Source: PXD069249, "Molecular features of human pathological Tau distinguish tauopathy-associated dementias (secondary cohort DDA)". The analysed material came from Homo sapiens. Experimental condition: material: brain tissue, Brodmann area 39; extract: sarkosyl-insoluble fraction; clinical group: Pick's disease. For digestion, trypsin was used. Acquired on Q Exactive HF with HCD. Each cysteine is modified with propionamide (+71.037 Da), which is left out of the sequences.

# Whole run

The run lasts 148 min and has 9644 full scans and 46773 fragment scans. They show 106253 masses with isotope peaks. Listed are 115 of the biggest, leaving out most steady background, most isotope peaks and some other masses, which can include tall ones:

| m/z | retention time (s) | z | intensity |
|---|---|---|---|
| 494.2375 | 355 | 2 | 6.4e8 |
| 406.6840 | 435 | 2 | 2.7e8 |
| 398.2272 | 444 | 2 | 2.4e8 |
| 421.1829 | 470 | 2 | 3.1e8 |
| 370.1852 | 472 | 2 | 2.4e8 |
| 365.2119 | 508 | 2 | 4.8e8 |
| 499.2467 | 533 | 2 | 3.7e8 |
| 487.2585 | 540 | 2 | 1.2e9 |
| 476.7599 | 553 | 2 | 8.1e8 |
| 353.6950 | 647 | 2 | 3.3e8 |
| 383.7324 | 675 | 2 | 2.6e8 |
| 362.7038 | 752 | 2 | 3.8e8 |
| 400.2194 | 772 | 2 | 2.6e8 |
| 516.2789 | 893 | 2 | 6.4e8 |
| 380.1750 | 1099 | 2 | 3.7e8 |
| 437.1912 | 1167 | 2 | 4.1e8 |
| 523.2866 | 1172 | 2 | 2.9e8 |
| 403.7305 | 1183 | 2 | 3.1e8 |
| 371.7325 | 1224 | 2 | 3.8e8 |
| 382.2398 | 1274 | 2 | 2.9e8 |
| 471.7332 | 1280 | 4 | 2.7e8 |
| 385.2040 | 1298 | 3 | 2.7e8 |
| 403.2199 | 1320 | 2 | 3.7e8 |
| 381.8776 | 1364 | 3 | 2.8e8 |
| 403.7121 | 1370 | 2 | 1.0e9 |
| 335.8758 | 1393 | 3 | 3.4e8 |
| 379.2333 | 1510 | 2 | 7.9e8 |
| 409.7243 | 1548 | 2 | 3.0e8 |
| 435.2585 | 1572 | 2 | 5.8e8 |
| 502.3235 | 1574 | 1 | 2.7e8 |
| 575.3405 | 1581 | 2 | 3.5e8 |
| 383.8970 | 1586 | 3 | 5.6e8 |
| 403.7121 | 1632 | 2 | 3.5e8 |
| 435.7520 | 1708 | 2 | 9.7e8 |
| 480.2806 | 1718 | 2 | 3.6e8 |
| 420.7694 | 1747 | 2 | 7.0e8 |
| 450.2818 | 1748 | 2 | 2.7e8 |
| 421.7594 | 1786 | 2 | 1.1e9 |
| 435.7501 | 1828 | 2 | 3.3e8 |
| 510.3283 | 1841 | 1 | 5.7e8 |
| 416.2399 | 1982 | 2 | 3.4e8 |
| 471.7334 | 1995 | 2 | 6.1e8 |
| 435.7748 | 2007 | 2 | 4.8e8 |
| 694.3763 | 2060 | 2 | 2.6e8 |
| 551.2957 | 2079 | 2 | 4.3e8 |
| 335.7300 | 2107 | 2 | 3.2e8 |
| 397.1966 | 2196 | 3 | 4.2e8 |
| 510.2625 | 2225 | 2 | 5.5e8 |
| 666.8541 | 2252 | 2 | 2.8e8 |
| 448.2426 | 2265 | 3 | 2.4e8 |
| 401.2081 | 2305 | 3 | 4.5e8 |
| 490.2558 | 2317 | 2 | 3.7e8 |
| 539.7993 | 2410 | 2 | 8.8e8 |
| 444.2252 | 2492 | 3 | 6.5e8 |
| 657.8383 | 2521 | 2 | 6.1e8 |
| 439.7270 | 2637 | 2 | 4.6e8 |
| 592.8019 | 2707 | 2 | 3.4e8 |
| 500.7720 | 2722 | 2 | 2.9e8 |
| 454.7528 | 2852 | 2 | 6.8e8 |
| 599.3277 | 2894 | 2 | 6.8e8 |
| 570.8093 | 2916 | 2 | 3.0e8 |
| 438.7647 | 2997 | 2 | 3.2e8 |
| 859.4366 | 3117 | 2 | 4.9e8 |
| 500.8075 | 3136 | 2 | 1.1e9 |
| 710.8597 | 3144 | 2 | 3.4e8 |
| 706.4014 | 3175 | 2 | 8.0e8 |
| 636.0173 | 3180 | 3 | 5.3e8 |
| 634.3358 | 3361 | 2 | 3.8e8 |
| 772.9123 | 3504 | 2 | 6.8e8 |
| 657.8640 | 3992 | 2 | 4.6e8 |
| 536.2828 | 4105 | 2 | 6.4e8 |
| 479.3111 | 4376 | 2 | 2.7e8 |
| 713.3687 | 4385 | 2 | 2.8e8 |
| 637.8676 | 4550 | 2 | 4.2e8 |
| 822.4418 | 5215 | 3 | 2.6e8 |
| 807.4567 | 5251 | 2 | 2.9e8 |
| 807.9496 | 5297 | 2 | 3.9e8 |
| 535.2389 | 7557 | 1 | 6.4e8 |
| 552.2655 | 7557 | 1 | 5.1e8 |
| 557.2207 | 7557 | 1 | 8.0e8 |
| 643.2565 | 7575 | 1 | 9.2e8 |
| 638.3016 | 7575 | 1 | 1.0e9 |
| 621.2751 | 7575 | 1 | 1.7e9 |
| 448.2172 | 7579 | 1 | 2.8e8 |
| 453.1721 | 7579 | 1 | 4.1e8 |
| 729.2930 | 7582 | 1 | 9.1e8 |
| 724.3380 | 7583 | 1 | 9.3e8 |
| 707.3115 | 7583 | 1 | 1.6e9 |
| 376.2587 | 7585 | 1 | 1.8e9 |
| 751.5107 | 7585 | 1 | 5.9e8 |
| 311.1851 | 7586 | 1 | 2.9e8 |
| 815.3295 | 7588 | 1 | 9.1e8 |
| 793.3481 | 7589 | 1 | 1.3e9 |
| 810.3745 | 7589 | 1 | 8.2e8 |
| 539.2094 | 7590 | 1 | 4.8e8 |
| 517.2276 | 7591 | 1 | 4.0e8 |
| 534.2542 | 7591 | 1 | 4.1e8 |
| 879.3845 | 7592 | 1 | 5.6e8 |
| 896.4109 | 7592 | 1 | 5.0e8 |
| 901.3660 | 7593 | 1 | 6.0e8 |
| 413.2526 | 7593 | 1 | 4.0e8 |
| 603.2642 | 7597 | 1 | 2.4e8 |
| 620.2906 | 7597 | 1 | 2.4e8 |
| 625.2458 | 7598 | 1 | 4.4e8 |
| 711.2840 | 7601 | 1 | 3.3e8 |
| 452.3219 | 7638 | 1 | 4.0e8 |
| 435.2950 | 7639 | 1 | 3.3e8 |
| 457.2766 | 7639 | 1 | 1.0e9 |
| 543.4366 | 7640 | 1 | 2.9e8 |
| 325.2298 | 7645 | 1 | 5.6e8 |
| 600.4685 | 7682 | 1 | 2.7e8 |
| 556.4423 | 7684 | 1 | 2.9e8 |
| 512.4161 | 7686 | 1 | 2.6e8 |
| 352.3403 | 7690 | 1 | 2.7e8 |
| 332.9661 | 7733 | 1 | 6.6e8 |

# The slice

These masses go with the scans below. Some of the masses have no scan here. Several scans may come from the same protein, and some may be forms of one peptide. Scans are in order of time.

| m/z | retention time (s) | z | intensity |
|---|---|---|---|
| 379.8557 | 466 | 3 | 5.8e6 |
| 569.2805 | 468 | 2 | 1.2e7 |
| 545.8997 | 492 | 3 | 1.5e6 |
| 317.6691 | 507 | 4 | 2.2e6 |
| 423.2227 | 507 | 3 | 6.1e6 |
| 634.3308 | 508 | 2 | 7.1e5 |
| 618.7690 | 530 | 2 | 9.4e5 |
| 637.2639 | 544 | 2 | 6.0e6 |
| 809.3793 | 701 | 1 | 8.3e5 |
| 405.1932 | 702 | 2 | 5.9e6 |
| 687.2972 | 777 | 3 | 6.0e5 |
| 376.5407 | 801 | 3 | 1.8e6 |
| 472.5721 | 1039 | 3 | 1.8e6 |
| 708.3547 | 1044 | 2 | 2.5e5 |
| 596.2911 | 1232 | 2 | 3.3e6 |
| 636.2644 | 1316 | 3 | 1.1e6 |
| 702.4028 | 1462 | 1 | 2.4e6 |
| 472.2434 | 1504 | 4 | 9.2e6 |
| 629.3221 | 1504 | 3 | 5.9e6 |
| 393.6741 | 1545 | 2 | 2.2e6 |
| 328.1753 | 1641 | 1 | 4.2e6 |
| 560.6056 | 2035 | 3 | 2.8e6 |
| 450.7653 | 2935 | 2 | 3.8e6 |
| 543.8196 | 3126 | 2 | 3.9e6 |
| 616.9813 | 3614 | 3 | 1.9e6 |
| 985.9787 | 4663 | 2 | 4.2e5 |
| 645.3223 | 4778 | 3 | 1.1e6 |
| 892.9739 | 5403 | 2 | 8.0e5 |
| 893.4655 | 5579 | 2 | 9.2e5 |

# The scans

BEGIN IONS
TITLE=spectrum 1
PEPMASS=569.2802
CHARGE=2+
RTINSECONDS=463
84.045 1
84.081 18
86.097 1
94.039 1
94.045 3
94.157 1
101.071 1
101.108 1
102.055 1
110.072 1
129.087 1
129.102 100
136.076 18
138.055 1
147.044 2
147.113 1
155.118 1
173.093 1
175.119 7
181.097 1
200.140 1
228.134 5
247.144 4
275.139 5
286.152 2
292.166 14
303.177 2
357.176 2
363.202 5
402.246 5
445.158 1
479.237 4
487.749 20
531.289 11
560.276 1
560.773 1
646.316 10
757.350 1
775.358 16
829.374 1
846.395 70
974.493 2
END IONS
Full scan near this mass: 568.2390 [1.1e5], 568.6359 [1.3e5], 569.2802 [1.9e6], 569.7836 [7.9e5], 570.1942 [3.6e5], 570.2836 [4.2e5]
Rank 1: YKAEDEVQR
Posterior probability: 0.99
Protein: Heat shock 70 kDa protein 1A (HSPA1A, P0DMV8) (or a close relative)
Annotated peaks:
84.05 → imm(E-18)
84.08 → imm(K-17)
101.07 → imm(Q)
101.11 → imm(K)
102.06 → imm(E)
136.08 → imm(Y)
175.12 → y1
200.14 → int(KA)
228.13 → int(VQ)
275.14 → b2-17
286.15 → y2-17
292.17 → b2
303.18 → y2
357.18 → int(EVQ)
363.20 → b3
402.25 → y3
445.16 → int(AEDE)
479.24 → y8-17^2
487.75 → y8^2
531.29 → y4
560.28 → parent-18^2
560.77 → parent-17^2
646.32 → y5
757.35 → y6-18
775.36 → y6
829.37 → y7-17
846.40 → y7
974.49 → y8

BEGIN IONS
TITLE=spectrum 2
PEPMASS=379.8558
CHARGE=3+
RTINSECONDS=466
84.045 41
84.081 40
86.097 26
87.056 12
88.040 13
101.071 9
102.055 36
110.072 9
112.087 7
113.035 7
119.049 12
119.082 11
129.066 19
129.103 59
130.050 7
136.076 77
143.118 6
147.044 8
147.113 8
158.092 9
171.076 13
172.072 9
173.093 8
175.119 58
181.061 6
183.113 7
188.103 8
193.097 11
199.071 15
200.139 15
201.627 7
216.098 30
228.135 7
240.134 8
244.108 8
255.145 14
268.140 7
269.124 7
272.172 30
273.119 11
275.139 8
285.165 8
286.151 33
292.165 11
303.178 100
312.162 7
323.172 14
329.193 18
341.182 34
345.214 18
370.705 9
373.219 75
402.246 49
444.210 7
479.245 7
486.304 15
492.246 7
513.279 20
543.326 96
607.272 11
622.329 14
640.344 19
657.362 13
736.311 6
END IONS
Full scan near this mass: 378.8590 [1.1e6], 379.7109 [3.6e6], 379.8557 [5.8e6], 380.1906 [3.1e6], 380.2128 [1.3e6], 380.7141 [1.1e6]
The same neutral mass as scan 1, at another charge and at about the same time. Recurring here: that scan's b2, y1, y2 and y3.
Rank 1: YKAEDEVQR
Posterior probability: 0.99
Protein: Heat shock 70 kDa protein 1A (HSPA1A, P0DMV8) (or a close relative)
Annotated peaks:
84.05 → imm(E-18)
84.08 → imm(K-17)
88.04 → imm(D)
101.07 → imm(Q)
102.06 → imm(E)
112.09 → imm(R-17)
136.08 → imm(Y)
158.09 → y1-17
175.12 → y1
201.63 → y3^2
275.14 → b2-17
285.17 → y2-18
286.15 → y2-17
292.17 → b2
303.18 → y2
402.25 → y3
444.21 → int(KAED)
492.25 → b4
513.28 → y4-18
607.27 → b5
736.31 → b6

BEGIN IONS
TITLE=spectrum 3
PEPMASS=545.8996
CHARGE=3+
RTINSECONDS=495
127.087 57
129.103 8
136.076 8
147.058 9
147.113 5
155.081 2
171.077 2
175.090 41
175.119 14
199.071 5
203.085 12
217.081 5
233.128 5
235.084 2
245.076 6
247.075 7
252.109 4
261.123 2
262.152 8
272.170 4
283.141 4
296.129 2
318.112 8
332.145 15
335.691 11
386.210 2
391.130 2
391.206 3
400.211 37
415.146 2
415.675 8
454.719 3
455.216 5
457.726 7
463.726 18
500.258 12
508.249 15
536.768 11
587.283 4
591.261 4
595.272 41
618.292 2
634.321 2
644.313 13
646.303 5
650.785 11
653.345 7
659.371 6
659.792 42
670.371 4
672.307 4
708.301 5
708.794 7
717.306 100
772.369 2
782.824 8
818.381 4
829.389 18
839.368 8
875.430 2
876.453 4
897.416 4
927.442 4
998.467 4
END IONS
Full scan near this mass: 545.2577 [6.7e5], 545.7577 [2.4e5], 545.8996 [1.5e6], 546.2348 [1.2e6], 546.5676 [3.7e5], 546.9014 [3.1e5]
Rank 1: AMDECTDEGGRPQR
Posterior probability: 0.99
Protein: Laminin subunit gamma-1 (LAMC1, P11047)
Annotated peaks:
175.09 → a2
175.12 → y1
199.07 → int(TD-18)
203.09 → b2
217.08 → int(TD)
245.08 → int(DE)
247.08 → int(MD)
318.11 → b3
335.69 → y6^2
391.13 → int(CTD)
391.21 → y7-18^2
400.21 → y7^2
457.73 → y8^2
508.25 → y9^2
595.27 → y10^2
650.79 → y11-18^2
653.35 → y6-17
659.79 → y11^2
670.37 → y6
708.30 → y12-18^2
708.79 → y12-17^2
717.31 → y12^2
782.82 → y13^2
897.42 → y8-17
998.47 → y9-17

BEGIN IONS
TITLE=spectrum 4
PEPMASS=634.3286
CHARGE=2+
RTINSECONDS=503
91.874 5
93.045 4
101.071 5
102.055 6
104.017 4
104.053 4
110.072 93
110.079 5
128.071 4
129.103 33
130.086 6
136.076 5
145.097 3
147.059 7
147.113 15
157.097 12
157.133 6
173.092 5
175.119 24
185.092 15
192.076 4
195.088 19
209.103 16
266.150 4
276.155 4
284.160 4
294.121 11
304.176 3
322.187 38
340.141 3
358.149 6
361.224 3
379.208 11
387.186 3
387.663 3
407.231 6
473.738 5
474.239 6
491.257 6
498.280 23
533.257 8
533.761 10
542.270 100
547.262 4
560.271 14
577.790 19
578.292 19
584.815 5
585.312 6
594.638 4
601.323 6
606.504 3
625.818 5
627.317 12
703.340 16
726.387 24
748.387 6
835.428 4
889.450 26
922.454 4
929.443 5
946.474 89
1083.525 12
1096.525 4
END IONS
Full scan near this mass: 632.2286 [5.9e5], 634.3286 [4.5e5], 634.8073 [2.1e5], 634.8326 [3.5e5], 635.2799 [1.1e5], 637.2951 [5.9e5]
Rank 1: IAHGYVEHSVR
Posterior probability: 0.99
Protein: Haptoglobin (HP, P00738)
Annotated peaks:
102.06 → imm(E)
110.07 → imm(H)
136.08 → imm(Y)
157.13 → a2
175.12 → y1
195.09 → int(HG)
209.10 → int(AH)
304.18 → b3-18
322.19 → b3
358.15 → int(HGY)
361.22 → y3
379.21 → b4
473.74 → y8^2
474.24 → y8^2+i
498.28 → y4
533.26 → y9-18^2
533.76 → y9-17^2
542.27 → b5
577.79 → y10^2
578.29 → y10^2+i
625.82 → parent-17^2
627.32 → y5
726.39 → y6
889.45 → y7
929.44 → y8-17
946.47 → y8
1083.53 → y9

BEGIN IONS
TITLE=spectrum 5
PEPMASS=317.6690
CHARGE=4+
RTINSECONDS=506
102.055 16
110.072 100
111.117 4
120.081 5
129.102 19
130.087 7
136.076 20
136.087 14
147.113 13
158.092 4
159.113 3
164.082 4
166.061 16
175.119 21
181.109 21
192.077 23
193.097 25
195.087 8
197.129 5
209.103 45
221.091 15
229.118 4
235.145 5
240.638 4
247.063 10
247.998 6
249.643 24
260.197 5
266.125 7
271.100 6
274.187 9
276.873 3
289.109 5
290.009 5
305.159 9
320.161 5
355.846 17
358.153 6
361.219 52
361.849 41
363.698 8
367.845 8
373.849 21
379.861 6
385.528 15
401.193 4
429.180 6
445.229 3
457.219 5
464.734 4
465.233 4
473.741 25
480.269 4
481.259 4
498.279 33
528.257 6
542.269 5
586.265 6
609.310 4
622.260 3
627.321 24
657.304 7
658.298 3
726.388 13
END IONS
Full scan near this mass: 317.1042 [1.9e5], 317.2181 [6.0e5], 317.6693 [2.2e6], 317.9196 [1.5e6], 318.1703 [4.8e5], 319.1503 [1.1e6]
The same neutral mass as scan 4, at another charge and at about the same time. Recurring here: scan 4's b5, y1, y3, y4, y5, y6 and y8^2.
Rank 1: IAHGYVEHSVR
Posterior probability: 0.99
Protein: Haptoglobin (HP, P00738)
Annotated peaks:
102.06 → imm(E)
110.07 → imm(H)
136.08 → imm(Y)
158.09 → y1-17
175.12 → y1
181.11 → int(AH-28)
193.10 → int(GY-28)
195.09 → int(HG)
209.10 → int(AH)
221.09 → int(GY)
229.12 → int(VE)
240.64 → y4-18^2
249.64 → y4^2
266.13 → int(AHG)
274.19 → y2
305.16 → y5-18^2
320.16 → int(GYV)
358.15 → int(HGY)
361.22 → y3
361.85 → y9^3
363.70 → y6^2
385.53 → y10^3
445.23 → y7^2
457.22 → int(HGYV)
464.73 → y8-18^2
465.23 → y8-18^2+i
473.74 → y8^2
480.27 → y4-18
498.28 → y4
542.27 → b5
609.31 → y5-18
627.32 → y5
726.39 → y6

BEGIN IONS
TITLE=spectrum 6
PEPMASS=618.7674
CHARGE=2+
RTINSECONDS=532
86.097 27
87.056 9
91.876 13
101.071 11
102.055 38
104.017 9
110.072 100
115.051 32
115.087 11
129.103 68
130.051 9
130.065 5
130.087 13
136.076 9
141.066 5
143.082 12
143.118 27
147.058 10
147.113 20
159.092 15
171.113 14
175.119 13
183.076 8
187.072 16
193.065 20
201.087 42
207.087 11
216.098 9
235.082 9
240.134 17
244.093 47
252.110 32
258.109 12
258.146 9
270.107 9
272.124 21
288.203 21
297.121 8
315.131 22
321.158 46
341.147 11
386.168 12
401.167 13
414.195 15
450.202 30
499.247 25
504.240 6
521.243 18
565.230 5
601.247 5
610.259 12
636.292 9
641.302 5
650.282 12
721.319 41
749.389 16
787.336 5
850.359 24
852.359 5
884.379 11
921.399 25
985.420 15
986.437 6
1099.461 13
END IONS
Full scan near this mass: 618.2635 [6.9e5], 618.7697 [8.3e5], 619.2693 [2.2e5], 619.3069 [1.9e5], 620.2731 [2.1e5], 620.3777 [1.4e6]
Rank 1: HNTYGVDCEK
Posterior probability: 0.99
Protein: Laminin subunit gamma-1 (LAMC1, P11047)
Annotated peaks:
87.06 → imm(N)
102.06 → imm(E)
110.07 → imm(H)
129.10 → y1-18
130.09 → y1-17
136.08 → imm(Y)
147.11 → y1
235.08 → b2-17
252.11 → b2
258.15 → y2-18
272.12 → int(GVD)
450.20 → y3
565.23 → y4
610.26 → parent-17^2
721.32 → y6
787.34 → b7
884.38 → y7

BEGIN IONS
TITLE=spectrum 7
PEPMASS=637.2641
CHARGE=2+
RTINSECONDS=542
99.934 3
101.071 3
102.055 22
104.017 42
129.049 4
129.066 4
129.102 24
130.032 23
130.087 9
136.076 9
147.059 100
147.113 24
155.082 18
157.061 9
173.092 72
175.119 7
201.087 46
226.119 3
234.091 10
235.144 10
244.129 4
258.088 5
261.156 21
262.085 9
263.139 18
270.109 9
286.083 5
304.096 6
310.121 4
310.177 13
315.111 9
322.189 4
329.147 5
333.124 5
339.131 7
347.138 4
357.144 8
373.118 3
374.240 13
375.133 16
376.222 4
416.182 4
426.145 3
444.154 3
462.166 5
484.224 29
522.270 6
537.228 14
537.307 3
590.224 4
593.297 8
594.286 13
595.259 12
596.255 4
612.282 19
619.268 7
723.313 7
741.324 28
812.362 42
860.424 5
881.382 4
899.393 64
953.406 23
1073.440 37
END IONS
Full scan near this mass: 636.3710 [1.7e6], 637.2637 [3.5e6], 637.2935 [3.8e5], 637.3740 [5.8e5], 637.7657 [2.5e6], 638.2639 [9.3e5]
Rank 1: AECSAEQCYK
Posterior probability: 0.99
Protein: NADP-dependent malic enzyme (ME1, P48163)
Annotated peaks:
101.07 → imm(Q)
102.06 → imm(E)
129.10 → y1-18
130.09 → y1-17
136.08 → imm(Y)
147.11 → y1
173.09 → a2
201.09 → b2
234.09 → int(CS-28)
262.09 → int(CS)
286.08 → int(EC-18)
304.10 → int(EC)
310.18 → y2
315.11 → int(CSA-18)
329.15 → int(AEQ)
333.12 → int(CSA)
347.14 → a3
375.13 → b3
444.15 → b4-18
462.17 → b4
484.22 → y3
537.23 → y8^2
595.26 → y4-17
612.28 → y4
723.31 → y5-18
741.32 → y5
812.36 → y6
881.38 → y7-18
899.39 → y7
1073.44 → y8

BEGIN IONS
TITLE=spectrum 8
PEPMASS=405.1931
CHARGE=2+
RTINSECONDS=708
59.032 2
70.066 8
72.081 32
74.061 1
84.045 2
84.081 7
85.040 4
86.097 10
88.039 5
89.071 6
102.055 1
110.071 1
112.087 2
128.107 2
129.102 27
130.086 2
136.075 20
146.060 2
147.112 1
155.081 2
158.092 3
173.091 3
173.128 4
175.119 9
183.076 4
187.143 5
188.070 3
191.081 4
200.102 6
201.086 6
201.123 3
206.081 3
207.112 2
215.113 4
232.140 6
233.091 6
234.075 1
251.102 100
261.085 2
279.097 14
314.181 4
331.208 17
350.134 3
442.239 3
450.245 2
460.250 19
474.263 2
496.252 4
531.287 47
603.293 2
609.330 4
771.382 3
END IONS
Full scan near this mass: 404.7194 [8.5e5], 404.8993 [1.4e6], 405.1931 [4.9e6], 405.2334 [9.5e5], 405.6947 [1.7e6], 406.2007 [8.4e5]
Rank 1: DYAEVGR
Posterior probability: 0.99
Protein: Haptoglobin (HP, P00738)
Annotated peaks:
72.08 → imm(V)
84.05 → imm(E-18)
88.04 → a1
102.06 → imm(E)
112.09 → imm(R-17)
136.08 → imm(Y)
158.09 → y1-17
173.09 → int(AE-28)
175.12 → y1
183.08 → int(AE-18)
201.09 → int(AE)
215.11 → y2-17
232.14 → y2
251.10 → a2
261.09 → b2-18
279.10 → b2
314.18 → y3-17
331.21 → y3
350.13 → b3
442.24 → y4-18
460.25 → y4
531.29 → y5

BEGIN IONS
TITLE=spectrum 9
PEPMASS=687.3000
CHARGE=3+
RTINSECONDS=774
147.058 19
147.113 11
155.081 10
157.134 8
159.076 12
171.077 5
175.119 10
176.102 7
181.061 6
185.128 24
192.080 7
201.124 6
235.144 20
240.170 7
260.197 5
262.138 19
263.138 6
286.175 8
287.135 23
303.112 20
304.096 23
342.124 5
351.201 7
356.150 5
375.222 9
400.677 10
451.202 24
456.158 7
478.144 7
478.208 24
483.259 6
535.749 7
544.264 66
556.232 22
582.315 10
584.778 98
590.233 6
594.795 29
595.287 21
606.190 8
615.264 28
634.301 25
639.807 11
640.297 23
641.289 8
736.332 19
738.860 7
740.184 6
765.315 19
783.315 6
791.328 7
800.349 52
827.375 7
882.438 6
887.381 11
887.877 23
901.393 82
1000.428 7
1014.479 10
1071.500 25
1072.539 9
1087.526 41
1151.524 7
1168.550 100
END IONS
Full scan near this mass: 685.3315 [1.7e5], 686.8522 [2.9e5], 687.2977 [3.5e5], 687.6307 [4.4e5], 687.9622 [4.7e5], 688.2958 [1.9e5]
Rank 1: TGQCECQPGITGQHCER
Posterior probability: 0.90
Protein: Laminin subunit gamma-1 (LAMC1, P11047)
Annotated peaks:
155.08 → int(PG)
159.08 → b2
175.12 → y1
287.14 → b3
303.11 → int(QC)
304.10 → int(CE)
400.68 → y6^2
451.20 → y7^2
478.14 → int(CEC)
478.21 → y3
584.78 → y10^2
615.26 → y4
639.81 → y11-18^2
640.30 → y11-17^2
783.32 → y6-17
800.35 → y6
887.38 → y14^2
887.88 → y14^2+i
901.39 → y7
1014.48 → y8
1071.50 → y9
1151.52 → y10-17
1168.55 → y10

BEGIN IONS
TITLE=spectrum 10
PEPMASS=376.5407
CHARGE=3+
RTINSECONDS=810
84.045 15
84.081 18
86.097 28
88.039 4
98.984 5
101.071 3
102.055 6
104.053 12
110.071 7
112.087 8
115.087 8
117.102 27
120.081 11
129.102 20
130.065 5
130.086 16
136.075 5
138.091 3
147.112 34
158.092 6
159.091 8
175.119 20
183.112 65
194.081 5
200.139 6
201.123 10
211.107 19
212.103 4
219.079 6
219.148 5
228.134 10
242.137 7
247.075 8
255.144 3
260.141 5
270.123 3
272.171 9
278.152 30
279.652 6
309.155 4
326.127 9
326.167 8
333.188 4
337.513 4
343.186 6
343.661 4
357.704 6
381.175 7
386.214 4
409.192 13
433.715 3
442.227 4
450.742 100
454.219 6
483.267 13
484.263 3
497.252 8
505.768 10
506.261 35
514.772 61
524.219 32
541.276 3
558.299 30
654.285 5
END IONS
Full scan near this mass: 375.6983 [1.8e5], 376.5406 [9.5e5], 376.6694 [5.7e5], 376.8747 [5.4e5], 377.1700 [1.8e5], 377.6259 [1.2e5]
Rank 1: VQWRPQGTR
Posterior probability: 0.99
Protein: Neural cell adhesion molecule L1 (L1CAM, P32004)
Annotated peaks:
84.05 → imm(Q-17)
101.07 → imm(Q)
112.09 → imm(R-17)
158.09 → y1-17
159.09 → imm(W)
175.12 → y1
200.14 → a2
211.11 → b2-17
228.13 → b2
279.65 → y5^2
333.19 → y3
357.70 → y6^2
386.21 → a3
442.23 → y7-17^2
450.74 → y7^2
505.77 → y8-18^2
506.26 → y8-17^2
514.77 → y8^2
541.28 → y5-17
558.30 → y5

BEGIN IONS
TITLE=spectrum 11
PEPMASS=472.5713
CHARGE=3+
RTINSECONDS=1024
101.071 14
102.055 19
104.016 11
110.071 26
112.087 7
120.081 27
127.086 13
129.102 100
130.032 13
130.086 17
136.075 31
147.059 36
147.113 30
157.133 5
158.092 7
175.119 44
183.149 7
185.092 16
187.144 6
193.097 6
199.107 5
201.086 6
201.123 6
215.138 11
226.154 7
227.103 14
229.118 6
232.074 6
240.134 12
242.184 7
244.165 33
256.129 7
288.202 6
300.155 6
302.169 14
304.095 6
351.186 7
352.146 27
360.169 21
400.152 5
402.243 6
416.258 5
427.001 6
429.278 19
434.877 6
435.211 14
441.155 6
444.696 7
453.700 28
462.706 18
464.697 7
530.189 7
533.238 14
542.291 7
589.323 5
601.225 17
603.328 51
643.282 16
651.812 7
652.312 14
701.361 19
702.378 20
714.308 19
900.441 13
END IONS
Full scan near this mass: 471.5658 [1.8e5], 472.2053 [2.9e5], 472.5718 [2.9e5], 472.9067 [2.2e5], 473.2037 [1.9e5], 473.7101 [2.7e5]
Rank 1: LPECEAVCGKPK
Posterior probability: 0.99
Protein: Haptoglobin (HP, P00738) (or a close relative)
Annotated peaks:
102.06 → imm(E)
129.10 → y1-18
130.09 → y1-17
147.11 → y1
183.15 → a2
226.15 → y2-18
244.17 → y2
300.16 → int(EAV)
302.17 → y5^2
360.17 → int(CGK)
429.28 → y4
434.88 → y11^3
530.19 → int(PECE)
601.23 → int(PECEA)
603.33 → y5
643.28 → b5
651.81 → y11^2
714.31 → b6

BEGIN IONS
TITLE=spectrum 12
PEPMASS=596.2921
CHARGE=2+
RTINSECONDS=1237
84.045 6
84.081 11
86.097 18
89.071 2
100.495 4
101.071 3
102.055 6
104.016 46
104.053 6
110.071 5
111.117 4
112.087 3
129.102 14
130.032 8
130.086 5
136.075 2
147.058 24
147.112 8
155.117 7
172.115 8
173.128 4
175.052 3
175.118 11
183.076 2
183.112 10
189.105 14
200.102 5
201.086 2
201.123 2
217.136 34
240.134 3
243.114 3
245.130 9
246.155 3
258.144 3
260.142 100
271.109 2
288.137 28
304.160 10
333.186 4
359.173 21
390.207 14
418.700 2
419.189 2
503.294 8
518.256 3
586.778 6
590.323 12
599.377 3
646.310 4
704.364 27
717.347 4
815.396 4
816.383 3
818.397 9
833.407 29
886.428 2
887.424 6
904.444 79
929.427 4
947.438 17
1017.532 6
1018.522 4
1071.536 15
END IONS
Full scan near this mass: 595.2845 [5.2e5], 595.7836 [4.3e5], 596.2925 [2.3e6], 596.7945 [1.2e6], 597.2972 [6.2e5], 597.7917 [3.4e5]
Rank 1: CLAENSLGSAR
Posterior probability: 0.99
Protein: Neural cell adhesion molecule L1 (L1CAM, P32004)
Annotated peaks:
84.05 → imm(E-18)
86.10 → imm(L/I)
102.06 → imm(E)
112.09 → imm(R-17)
147.06 → a1
173.13 → int(SL-28)
175.12 → y1
183.08 → int(AE-18)
183.11 → int(SL-18)
201.09 → int(AE)
201.12 → int(SL)
240.13 → int(SLG-18)
246.16 → y2
258.14 → int(SLG)
260.14 → a2
288.14 → b2
333.19 → y3
359.17 → b3
390.21 → y4
503.29 → y5
590.32 → y6
704.36 → y7
815.40 → y8-18
816.38 → y8-17
833.41 → y8
886.43 → y9-18
887.42 → y9-17
904.44 → y9
1017.53 → y10

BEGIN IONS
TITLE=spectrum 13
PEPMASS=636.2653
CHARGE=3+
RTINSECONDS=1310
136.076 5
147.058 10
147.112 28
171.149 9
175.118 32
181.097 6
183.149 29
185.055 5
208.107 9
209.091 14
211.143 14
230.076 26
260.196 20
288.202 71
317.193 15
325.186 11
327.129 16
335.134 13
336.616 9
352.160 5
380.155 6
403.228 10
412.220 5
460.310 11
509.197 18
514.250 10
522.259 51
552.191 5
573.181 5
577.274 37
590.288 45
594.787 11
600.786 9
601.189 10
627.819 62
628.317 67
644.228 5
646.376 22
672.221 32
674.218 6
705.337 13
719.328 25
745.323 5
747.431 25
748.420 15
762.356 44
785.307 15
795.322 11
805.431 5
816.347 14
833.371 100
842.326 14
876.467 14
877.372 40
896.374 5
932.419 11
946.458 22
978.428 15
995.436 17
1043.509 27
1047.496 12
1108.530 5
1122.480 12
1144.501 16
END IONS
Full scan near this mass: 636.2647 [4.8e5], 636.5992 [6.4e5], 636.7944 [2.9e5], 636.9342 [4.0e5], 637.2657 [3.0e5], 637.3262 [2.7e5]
Rank 1: CDCHALGSTN(deam)GQCDIR
Posterior probability: 0.99
Protein: Laminin subunit gamma-1 (LAMC1, P11047)
Annotated peaks:
147.06 → a1
175.12 → y1
288.20 → y2
336.62 → b5^2
403.23 → y3
577.27 → y4
601.19 → b4
644.23 → a5
672.22 → b5
705.34 → y5
745.32 → y6-17
762.36 → y6
785.31 → b6
842.33 → b7
978.43 → y8
1122.48 → y10

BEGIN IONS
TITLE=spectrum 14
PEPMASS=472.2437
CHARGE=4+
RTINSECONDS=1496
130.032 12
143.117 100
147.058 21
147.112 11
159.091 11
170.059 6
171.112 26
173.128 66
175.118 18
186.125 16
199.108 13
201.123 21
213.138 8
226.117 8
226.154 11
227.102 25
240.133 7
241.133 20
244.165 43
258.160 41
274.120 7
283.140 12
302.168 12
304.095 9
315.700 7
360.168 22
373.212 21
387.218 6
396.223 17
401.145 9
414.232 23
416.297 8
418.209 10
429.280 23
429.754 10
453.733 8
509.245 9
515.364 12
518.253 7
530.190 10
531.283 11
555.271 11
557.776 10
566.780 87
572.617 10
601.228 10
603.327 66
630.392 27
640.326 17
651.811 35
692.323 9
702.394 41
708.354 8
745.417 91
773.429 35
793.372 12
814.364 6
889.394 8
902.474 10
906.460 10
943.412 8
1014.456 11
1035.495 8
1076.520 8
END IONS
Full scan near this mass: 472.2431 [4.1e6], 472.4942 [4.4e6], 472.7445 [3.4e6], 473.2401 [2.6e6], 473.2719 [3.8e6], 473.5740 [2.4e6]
Against scan 11, this peptide measures about 470.25 Da heavier. Shared peaks include that scan's y1, y2, y4, y5, y5^2 and y11^2.
Rank 1: AVGDKLPECEAVCGKPK
Posterior probability: 0.99
Protein: Haptoglobin (HP, P00738) (or a close relative)
Annotated peaks:
143.12 → a2
147.11 → y1
171.11 → b2
226.15 → y2-18
244.17 → y2
302.17 → y5^2
360.17 → int(CGK)
387.22 → y7^2
401.15 → int(PEC)
414.23 → int(GDKL)
429.28 → y4
530.19 → int(PECE)
572.62 → y15^3
601.23 → int(PECEA)
603.33 → y5
651.81 → y11^2
702.39 → y6
708.35 → y12^2
773.43 → y7
902.47 → y8
1076.52 → y9

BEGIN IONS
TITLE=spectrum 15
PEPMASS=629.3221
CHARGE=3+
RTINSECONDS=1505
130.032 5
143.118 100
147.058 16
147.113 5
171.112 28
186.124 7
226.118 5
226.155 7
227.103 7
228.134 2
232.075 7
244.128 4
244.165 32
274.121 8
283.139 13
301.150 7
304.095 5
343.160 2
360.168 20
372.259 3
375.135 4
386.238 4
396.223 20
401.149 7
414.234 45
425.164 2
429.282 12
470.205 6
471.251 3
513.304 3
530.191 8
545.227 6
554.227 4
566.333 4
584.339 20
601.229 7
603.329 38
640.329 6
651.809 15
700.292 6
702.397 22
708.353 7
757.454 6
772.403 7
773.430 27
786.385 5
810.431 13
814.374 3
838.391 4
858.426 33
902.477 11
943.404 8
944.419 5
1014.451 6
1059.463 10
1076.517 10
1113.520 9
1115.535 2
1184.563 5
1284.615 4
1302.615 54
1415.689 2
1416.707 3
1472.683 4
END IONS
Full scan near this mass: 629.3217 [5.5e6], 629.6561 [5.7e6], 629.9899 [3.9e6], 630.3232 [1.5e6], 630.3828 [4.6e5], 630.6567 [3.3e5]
The same neutral mass as scan 14, at another charge and at about the same time. Shared peaks include scan 14's y4, y5, y6, y7, y8, y9, y11^2 and y12^2.
Rank 1: AVGDKLPECEAVCGKPK
Posterior probability: 0.99
Protein: Haptoglobin (HP, P00738) (or a close relative)
Annotated peaks:
143.12 → a2
147.11 → y1
171.11 → b2
186.12 → int(GK)
226.16 → y2-18
227.10 → int(PE)
228.13 → b3
232.08 → int(CG)
244.13 → int(DK)
244.17 → y2
274.12 → int(VC)
301.15 → int(GDK)
304.10 → int(EC)
343.16 → b4
360.17 → int(CGK)
372.26 → y3
375.14 → int(CEA)
401.15 → int(PEC)
414.23 → int(GDKL)
429.28 → y4
471.25 → b5
530.19 → int(PECE)
566.33 → b6-18
584.34 → b6
601.23 → int(PECEA)
603.33 → y5
651.81 → y11^2
700.29 → int(PECEAV)
702.40 → y6
708.35 → y12^2
772.40 → y13^2
773.43 → y7
810.43 → b8
858.43 → y15^2
902.48 → y8
1076.52 → y9
1113.52 → b10
1184.56 → b11
1284.62 → y11-18
1302.62 → y11
1415.69 → y12

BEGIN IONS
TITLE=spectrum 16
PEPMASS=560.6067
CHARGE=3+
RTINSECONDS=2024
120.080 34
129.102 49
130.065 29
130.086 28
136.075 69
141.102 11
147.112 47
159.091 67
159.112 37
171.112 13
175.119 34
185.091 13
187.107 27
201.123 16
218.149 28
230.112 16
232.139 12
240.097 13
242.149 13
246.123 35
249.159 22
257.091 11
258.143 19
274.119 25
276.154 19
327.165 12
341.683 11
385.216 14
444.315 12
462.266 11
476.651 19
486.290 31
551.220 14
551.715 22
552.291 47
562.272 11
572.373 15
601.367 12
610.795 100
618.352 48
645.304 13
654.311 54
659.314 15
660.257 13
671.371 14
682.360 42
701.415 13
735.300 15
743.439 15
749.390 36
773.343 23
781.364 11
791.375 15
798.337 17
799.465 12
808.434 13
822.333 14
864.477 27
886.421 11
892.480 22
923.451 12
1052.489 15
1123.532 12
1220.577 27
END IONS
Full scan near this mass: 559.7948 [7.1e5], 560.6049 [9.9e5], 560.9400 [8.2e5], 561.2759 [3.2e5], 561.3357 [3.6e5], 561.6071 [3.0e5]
Rank 1: VSWSPAEDHNAPIEK
Posterior probability: 0.99
Protein: Neural cell adhesion molecule L1 (L1CAM, P32004)
Annotated peaks:
129.10 → y1-18
130.09 → y1-17
147.11 → y1
159.09 → imm(W)
159.11 → a2
187.11 → b2
258.14 → y2-18
276.15 → y2
486.29 → y4
562.27 → y10^2
610.80 → y11^2
645.30 → y12-18^2
654.31 → y12^2
671.37 → y6
808.43 → y7
923.45 → y8
1052.49 → y9
1123.53 → y10
1220.58 → y11
Likely interfering peptide: QEYEQLIAK (2+), giving y2 218.15, y4 444.32, y5 572.37, y6 701.42, y7 864.48

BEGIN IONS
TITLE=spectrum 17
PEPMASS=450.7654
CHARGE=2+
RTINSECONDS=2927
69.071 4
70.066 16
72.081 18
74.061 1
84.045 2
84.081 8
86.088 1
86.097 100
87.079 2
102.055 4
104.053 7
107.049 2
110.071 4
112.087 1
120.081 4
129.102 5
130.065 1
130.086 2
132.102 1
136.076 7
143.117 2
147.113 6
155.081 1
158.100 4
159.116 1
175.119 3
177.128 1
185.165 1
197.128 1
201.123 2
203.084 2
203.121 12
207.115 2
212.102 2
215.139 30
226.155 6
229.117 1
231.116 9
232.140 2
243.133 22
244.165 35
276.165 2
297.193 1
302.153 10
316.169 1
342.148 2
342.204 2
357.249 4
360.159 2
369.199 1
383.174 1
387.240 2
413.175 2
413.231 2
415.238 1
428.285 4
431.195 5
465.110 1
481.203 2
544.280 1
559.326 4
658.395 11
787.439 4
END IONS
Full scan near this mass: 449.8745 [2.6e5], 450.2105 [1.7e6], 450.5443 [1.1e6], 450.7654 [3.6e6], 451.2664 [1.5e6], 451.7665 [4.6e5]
Rank 1: IEVMALPK
Posterior probability: 0.90
Annotated peaks:
70.07 → imm(P)
72.08 → imm(V)
84.05 → imm(E-18)
84.08 → imm(K-17)
86.10 → imm(L/I)
102.06 → imm(E)
104.05 → imm(M)
129.10 → y1-18
130.09 → y1-17
147.11 → y1
201.12 → int(EV-28)
203.08 → int(MA)
203.12 → int(VM-28)
215.14 → a2
226.16 → y2-18
229.12 → int(EV)
231.12 → int(VM)
243.13 → b2
244.17 → y2
302.15 → int(VMA)
316.17 → int(MAL)
342.15 → int(EVM-18)
342.20 → b3
357.25 → y3
360.16 → int(EVM)
415.24 → int(VMAL)
428.29 → y4
431.20 → int(EVMA)
544.28 → b5
559.33 → y5
658.40 → y6
787.44 → y7

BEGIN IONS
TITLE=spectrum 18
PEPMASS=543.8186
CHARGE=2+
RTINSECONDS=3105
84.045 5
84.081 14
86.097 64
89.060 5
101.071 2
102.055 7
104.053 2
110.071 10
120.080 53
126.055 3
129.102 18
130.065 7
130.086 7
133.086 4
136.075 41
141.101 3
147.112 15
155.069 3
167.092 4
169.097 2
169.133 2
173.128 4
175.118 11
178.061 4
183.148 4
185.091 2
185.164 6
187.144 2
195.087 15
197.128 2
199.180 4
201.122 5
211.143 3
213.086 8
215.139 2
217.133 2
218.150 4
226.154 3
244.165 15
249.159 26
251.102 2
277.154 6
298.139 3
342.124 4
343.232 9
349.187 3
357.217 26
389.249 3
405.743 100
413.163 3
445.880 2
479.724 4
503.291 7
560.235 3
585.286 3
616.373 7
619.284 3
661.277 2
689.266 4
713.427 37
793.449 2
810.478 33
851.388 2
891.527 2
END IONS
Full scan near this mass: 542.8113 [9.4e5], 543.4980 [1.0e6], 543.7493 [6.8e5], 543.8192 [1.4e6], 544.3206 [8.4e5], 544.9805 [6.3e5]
Rank 1: LYPPLNTIR
Posterior probability: 0.99
Protein: NADP-dependent malic enzyme (ME1, P48163)
Annotated peaks:
86.10 → imm(L/I)
136.08 → imm(Y)
175.12 → y1
183.15 → int(PL-28)
187.14 → int(TI-28)
197.13 → int(TI-18)
211.14 → int(PL)
215.14 → int(TI)
249.16 → a2
277.15 → b2
357.22 → y6^2
389.25 → y3
405.74 → y7^2
503.29 → y4
616.37 → y5
713.43 → y6
793.45 → y7-17
810.48 → y7

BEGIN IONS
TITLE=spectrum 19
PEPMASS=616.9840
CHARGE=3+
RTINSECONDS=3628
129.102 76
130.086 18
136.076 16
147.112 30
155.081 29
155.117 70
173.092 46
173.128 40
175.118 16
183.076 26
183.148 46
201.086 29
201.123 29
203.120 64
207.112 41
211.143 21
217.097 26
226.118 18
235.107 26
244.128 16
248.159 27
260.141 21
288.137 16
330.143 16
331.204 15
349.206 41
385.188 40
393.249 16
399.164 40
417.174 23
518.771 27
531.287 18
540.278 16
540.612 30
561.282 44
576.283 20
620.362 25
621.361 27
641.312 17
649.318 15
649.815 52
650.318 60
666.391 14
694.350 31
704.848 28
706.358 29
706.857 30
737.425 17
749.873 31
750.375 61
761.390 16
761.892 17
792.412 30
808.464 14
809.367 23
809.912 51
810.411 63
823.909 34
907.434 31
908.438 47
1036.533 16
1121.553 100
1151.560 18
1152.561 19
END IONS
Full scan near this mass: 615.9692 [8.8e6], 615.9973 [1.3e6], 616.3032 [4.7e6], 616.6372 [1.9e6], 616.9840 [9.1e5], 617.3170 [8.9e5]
Against scan 8, this peptide measures about 1039.56 Da heavier. The peaks in common include scan 8's y1, y3 and y5.
Rank 1: VMPICLPSKDYAEVGR
Posterior probability: 0.99
Protein: Haptoglobin (HP, P00738)
Annotated peaks:
136.08 → imm(Y)
175.12 → y1
203.12 → a2
331.20 → y3
385.19 → int(PIC)
531.29 → y5
540.28 → y14^3
540.61 → y14^3+i
561.28 → y10^2
694.35 → y6
704.85 → y12^2
761.39 → y13^2
761.89 → y13^2+i
809.37 → y7
809.91 → y14^2
810.41 → y14^2+i
1121.55 → y10
Likely interfering peptide: EAFSLFDKDGDGTITTK (3+), giving y1 147.11, b2 201.09, y2 248.16, y3 349.21, y6 620.36, y8 792.41, y9 907.43

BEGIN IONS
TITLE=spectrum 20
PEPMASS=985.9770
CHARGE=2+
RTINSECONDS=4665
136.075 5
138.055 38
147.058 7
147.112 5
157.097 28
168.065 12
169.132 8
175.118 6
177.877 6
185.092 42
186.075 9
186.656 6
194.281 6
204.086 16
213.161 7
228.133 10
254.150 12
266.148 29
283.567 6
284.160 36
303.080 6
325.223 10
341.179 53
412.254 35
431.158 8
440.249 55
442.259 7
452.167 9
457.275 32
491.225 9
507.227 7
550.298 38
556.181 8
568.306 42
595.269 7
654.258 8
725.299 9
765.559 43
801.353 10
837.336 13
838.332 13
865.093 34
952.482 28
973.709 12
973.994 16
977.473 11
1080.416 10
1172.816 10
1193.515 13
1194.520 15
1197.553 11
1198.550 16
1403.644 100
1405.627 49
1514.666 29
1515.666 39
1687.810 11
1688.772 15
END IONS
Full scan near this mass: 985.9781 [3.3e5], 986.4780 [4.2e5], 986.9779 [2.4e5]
Rank 1: SPVGVQPILNEHTFCAGM
Posterior probability: 0.99
Protein: Haptoglobin (HP, P00738)
Annotated peaks:
157.10 → a2
185.09 → b2
228.13 → int(VQ)
254.15 → int(PVG)
266.15 → b3-18
284.16 → b3
341.18 → b4
412.25 → a5
440.25 → b5
452.17 → y4
550.30 → b6-18
568.31 → b6
837.34 → y7
838.33 → y7+i
977.47 → parent-17^2
1080.42 → y9
1193.52 → y10
1194.52 → y10+i
1403.64 → y12
1514.67 → y13-17
1515.67 → y13-17+i
1687.81 → y15

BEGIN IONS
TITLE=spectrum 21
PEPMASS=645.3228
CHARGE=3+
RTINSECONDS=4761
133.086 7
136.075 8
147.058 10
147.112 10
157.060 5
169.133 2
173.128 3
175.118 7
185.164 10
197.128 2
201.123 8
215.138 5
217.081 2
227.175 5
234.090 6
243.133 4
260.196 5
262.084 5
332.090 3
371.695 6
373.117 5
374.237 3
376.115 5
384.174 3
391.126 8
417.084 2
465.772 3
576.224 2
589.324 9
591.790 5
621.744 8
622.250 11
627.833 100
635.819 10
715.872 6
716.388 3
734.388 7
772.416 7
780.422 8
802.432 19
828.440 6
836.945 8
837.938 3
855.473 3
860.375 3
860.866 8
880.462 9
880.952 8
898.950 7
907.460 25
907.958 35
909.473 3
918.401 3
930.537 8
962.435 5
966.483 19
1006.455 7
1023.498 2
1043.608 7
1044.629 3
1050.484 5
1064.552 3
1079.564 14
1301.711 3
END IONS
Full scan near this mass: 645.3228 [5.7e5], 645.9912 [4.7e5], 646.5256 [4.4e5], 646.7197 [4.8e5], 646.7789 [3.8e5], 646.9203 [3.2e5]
Rank 1: CSELEEELKNVTNNLK
Posterior probability: 0.99
Protein: Tropomyosin alpha-3 chain (TPM3, P06753)
Annotated peaks:
147.06 → a1
147.11 → y1
234.09 → a2
260.20 → y2
262.08 → b2
373.12 → b3-18
374.24 → y3
391.13 → b3
465.77 → y8^2
589.32 → y5
715.87 → y12^2
772.42 → y13^2
802.43 → y7
828.44 → y14-17^2
836.95 → y14^2
880.46 → y15^2
930.54 → y8
1043.61 → y9
1301.71 → y11

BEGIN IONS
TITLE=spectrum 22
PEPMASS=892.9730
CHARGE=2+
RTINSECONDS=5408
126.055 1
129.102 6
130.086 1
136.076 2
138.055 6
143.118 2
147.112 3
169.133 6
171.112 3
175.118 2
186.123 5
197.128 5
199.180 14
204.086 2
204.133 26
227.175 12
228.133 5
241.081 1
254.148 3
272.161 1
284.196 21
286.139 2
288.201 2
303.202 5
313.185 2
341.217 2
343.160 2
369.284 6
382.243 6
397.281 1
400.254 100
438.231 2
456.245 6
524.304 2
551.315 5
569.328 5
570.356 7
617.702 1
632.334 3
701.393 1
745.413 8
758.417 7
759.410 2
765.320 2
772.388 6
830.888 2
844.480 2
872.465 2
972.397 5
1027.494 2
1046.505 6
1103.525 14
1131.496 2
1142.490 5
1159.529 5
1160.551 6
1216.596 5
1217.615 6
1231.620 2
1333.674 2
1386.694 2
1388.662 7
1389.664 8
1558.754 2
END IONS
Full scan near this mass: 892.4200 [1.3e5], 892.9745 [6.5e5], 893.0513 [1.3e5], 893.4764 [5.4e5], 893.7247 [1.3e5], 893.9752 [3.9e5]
Rank 1: ILGLGDLGCNGMGIPVGK
Posterior probability: 0.99
Protein: NADP-dependent malic enzyme (ME1, P48163)
Annotated peaks:
129.10 → y1-18
130.09 → y1-17
143.12 → int(LG-28)
147.11 → y1
169.13 → int(PV-28)
171.11 → int(LG)
186.12 → y2-18
197.13 → int(PV)
199.18 → a2
204.13 → y2
227.18 → b2
228.13 → int(GLG)
254.15 → int(PVG)
284.20 → b3
286.14 → int(LGD)
303.20 → y3
341.22 → int(LGLG)
343.16 → int(GLGD)
369.28 → a4
382.24 → y4-18
397.28 → b4
400.25 → y4
551.32 → b6-18
569.33 → b6
570.36 → y6
701.39 → y7
758.42 → y8
872.47 → y9
1046.51 → y10
1103.53 → y11
1216.60 → y12
1388.66 → y14
1389.66 → y14+i
1558.75 → y16

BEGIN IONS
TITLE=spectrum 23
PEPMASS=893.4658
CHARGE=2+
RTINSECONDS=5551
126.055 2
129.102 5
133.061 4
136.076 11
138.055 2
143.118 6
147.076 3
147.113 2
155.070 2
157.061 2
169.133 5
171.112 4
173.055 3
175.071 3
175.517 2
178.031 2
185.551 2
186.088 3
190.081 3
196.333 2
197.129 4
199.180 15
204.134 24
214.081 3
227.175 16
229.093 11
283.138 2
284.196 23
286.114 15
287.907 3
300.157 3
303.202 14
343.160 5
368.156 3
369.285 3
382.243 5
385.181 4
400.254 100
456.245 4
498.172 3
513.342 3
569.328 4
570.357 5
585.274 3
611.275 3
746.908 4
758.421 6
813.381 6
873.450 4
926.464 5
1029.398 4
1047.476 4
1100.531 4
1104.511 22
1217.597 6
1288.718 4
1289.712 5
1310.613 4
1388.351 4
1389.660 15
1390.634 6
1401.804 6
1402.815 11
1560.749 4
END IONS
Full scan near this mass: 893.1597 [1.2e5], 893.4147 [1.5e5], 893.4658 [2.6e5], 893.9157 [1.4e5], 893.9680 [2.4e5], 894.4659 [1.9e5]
Against scan 22, this peptide measures about 0.99 Da heavier. The peaks in common include scan 22's b3, b6, y1, y2, y3, y4, y6 and y8. Moved by the same mass: that scan's y9 to 873.45, y11 to 1104.51, y12 to 1217.60.
Rank 1: ILGLGDLGCN(deam)GMGIPVGK
Posterior probability: 0.99
Protein: NADP-dependent malic enzyme (ME1, P48163)
Annotated peaks:
129.10 → y1-18
143.12 → int(LG-28)
147.11 → y1
169.13 → int(PV-28)
171.11 → int(LG)
173.06 → int(GD)
197.13 → int(PV)
199.18 → a2
204.13 → y2
227.18 → b2
284.20 → b3
303.20 → y3
343.16 → int(GLGD)
382.24 → y4-18
400.25 → y4
513.34 → y5
569.33 → b6
570.36 → y6
758.42 → y8
873.45 → y9
1104.51 → y11
1217.60 → y12

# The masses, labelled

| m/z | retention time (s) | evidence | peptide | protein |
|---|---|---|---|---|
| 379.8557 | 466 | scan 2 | YKAEDEVQR | HSPA1A (or a close relative) |
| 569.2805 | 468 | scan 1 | YKAEDEVQR | HSPA1A (or a close relative) |
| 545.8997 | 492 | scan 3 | AMDECTDEGGRPQR | LAMC1 |
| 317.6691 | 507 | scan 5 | IAHGYVEHSVR | HP |
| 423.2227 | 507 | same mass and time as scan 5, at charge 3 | IAHGYVEHSVR | HP |
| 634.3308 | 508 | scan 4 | IAHGYVEHSVR | HP |
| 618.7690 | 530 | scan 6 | HNTYGVDCEK | LAMC1 |
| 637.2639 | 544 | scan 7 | AECSAEQCYK | ME1 |
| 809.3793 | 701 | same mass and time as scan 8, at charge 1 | DYAEVGR | HP |
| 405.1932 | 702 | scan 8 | DYAEVGR | HP |
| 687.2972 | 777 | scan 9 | TGQCECQPGITGQHCER | LAMC1 |
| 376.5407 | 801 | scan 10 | VQWRPQGTR | L1CAM |
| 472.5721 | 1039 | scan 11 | LPECEAVCGKPK | HP (or a close relative) |
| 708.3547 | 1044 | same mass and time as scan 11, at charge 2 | LPECEAVCGKPK | HP (or a close relative) |
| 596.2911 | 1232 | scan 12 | CLAENSLGSAR | L1CAM |
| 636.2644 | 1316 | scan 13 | CDCHALGSTN(deam)GQCDIR | LAMC1 |
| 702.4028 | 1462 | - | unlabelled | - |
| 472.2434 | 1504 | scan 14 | AVGDKLPECEAVCGKPK | HP (or a close relative) |
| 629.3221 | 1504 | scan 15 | AVGDKLPECEAVCGKPK | HP (or a close relative) |
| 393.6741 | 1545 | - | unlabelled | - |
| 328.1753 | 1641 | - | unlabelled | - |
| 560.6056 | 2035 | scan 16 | VSWSPAEDHNAPIEK | L1CAM |
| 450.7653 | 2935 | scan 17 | IEVMALPK | - |
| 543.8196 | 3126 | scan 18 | LYPPLNTIR | ME1 |
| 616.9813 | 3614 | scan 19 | VMPICLPSKDYAEVGR | HP |
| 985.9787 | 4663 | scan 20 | SPVGVQPILNEHTFCAGM | HP |
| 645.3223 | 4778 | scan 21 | CSELEEELKNVTNNLK | TPM3 |
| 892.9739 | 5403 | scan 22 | ILGLGDLGCNGMGIPVGK | ME1 |
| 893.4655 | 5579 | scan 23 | ILGLGDLGCN(deam)GMGIPVGK | ME1 |

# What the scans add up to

- Scans 3, 6, 9 and 13: 4 peptides of Laminin subunit gamma-1 (LAMC1, P11047). These scans cover residues 36-49, 309-318 and 935-967 of its 1609 residues.
- Scans 4, 5, 8, 11, 14, 15, 19 and 20: 6 peptides of Haptoglobin (HP, P00738). These scans cover residues 39-49, 137-153, 262-277 and 326-343 of its 406 residues. 2 of the peptides could also come from a close relative.
- Scans 7, 18, 22 and 23: 3 peptides of NADP-dependent malic enzyme (ME1, P48163). These scans cover residues 156-173, 413-422 and 499-507 of its 572 residues.
- Scans 10, 12 and 16: 3 peptides of Neural cell adhesion molecule L1 (L1CAM, P32004). These scans cover residues 312-322, 633-647 and 752-760 of its 1257 residues.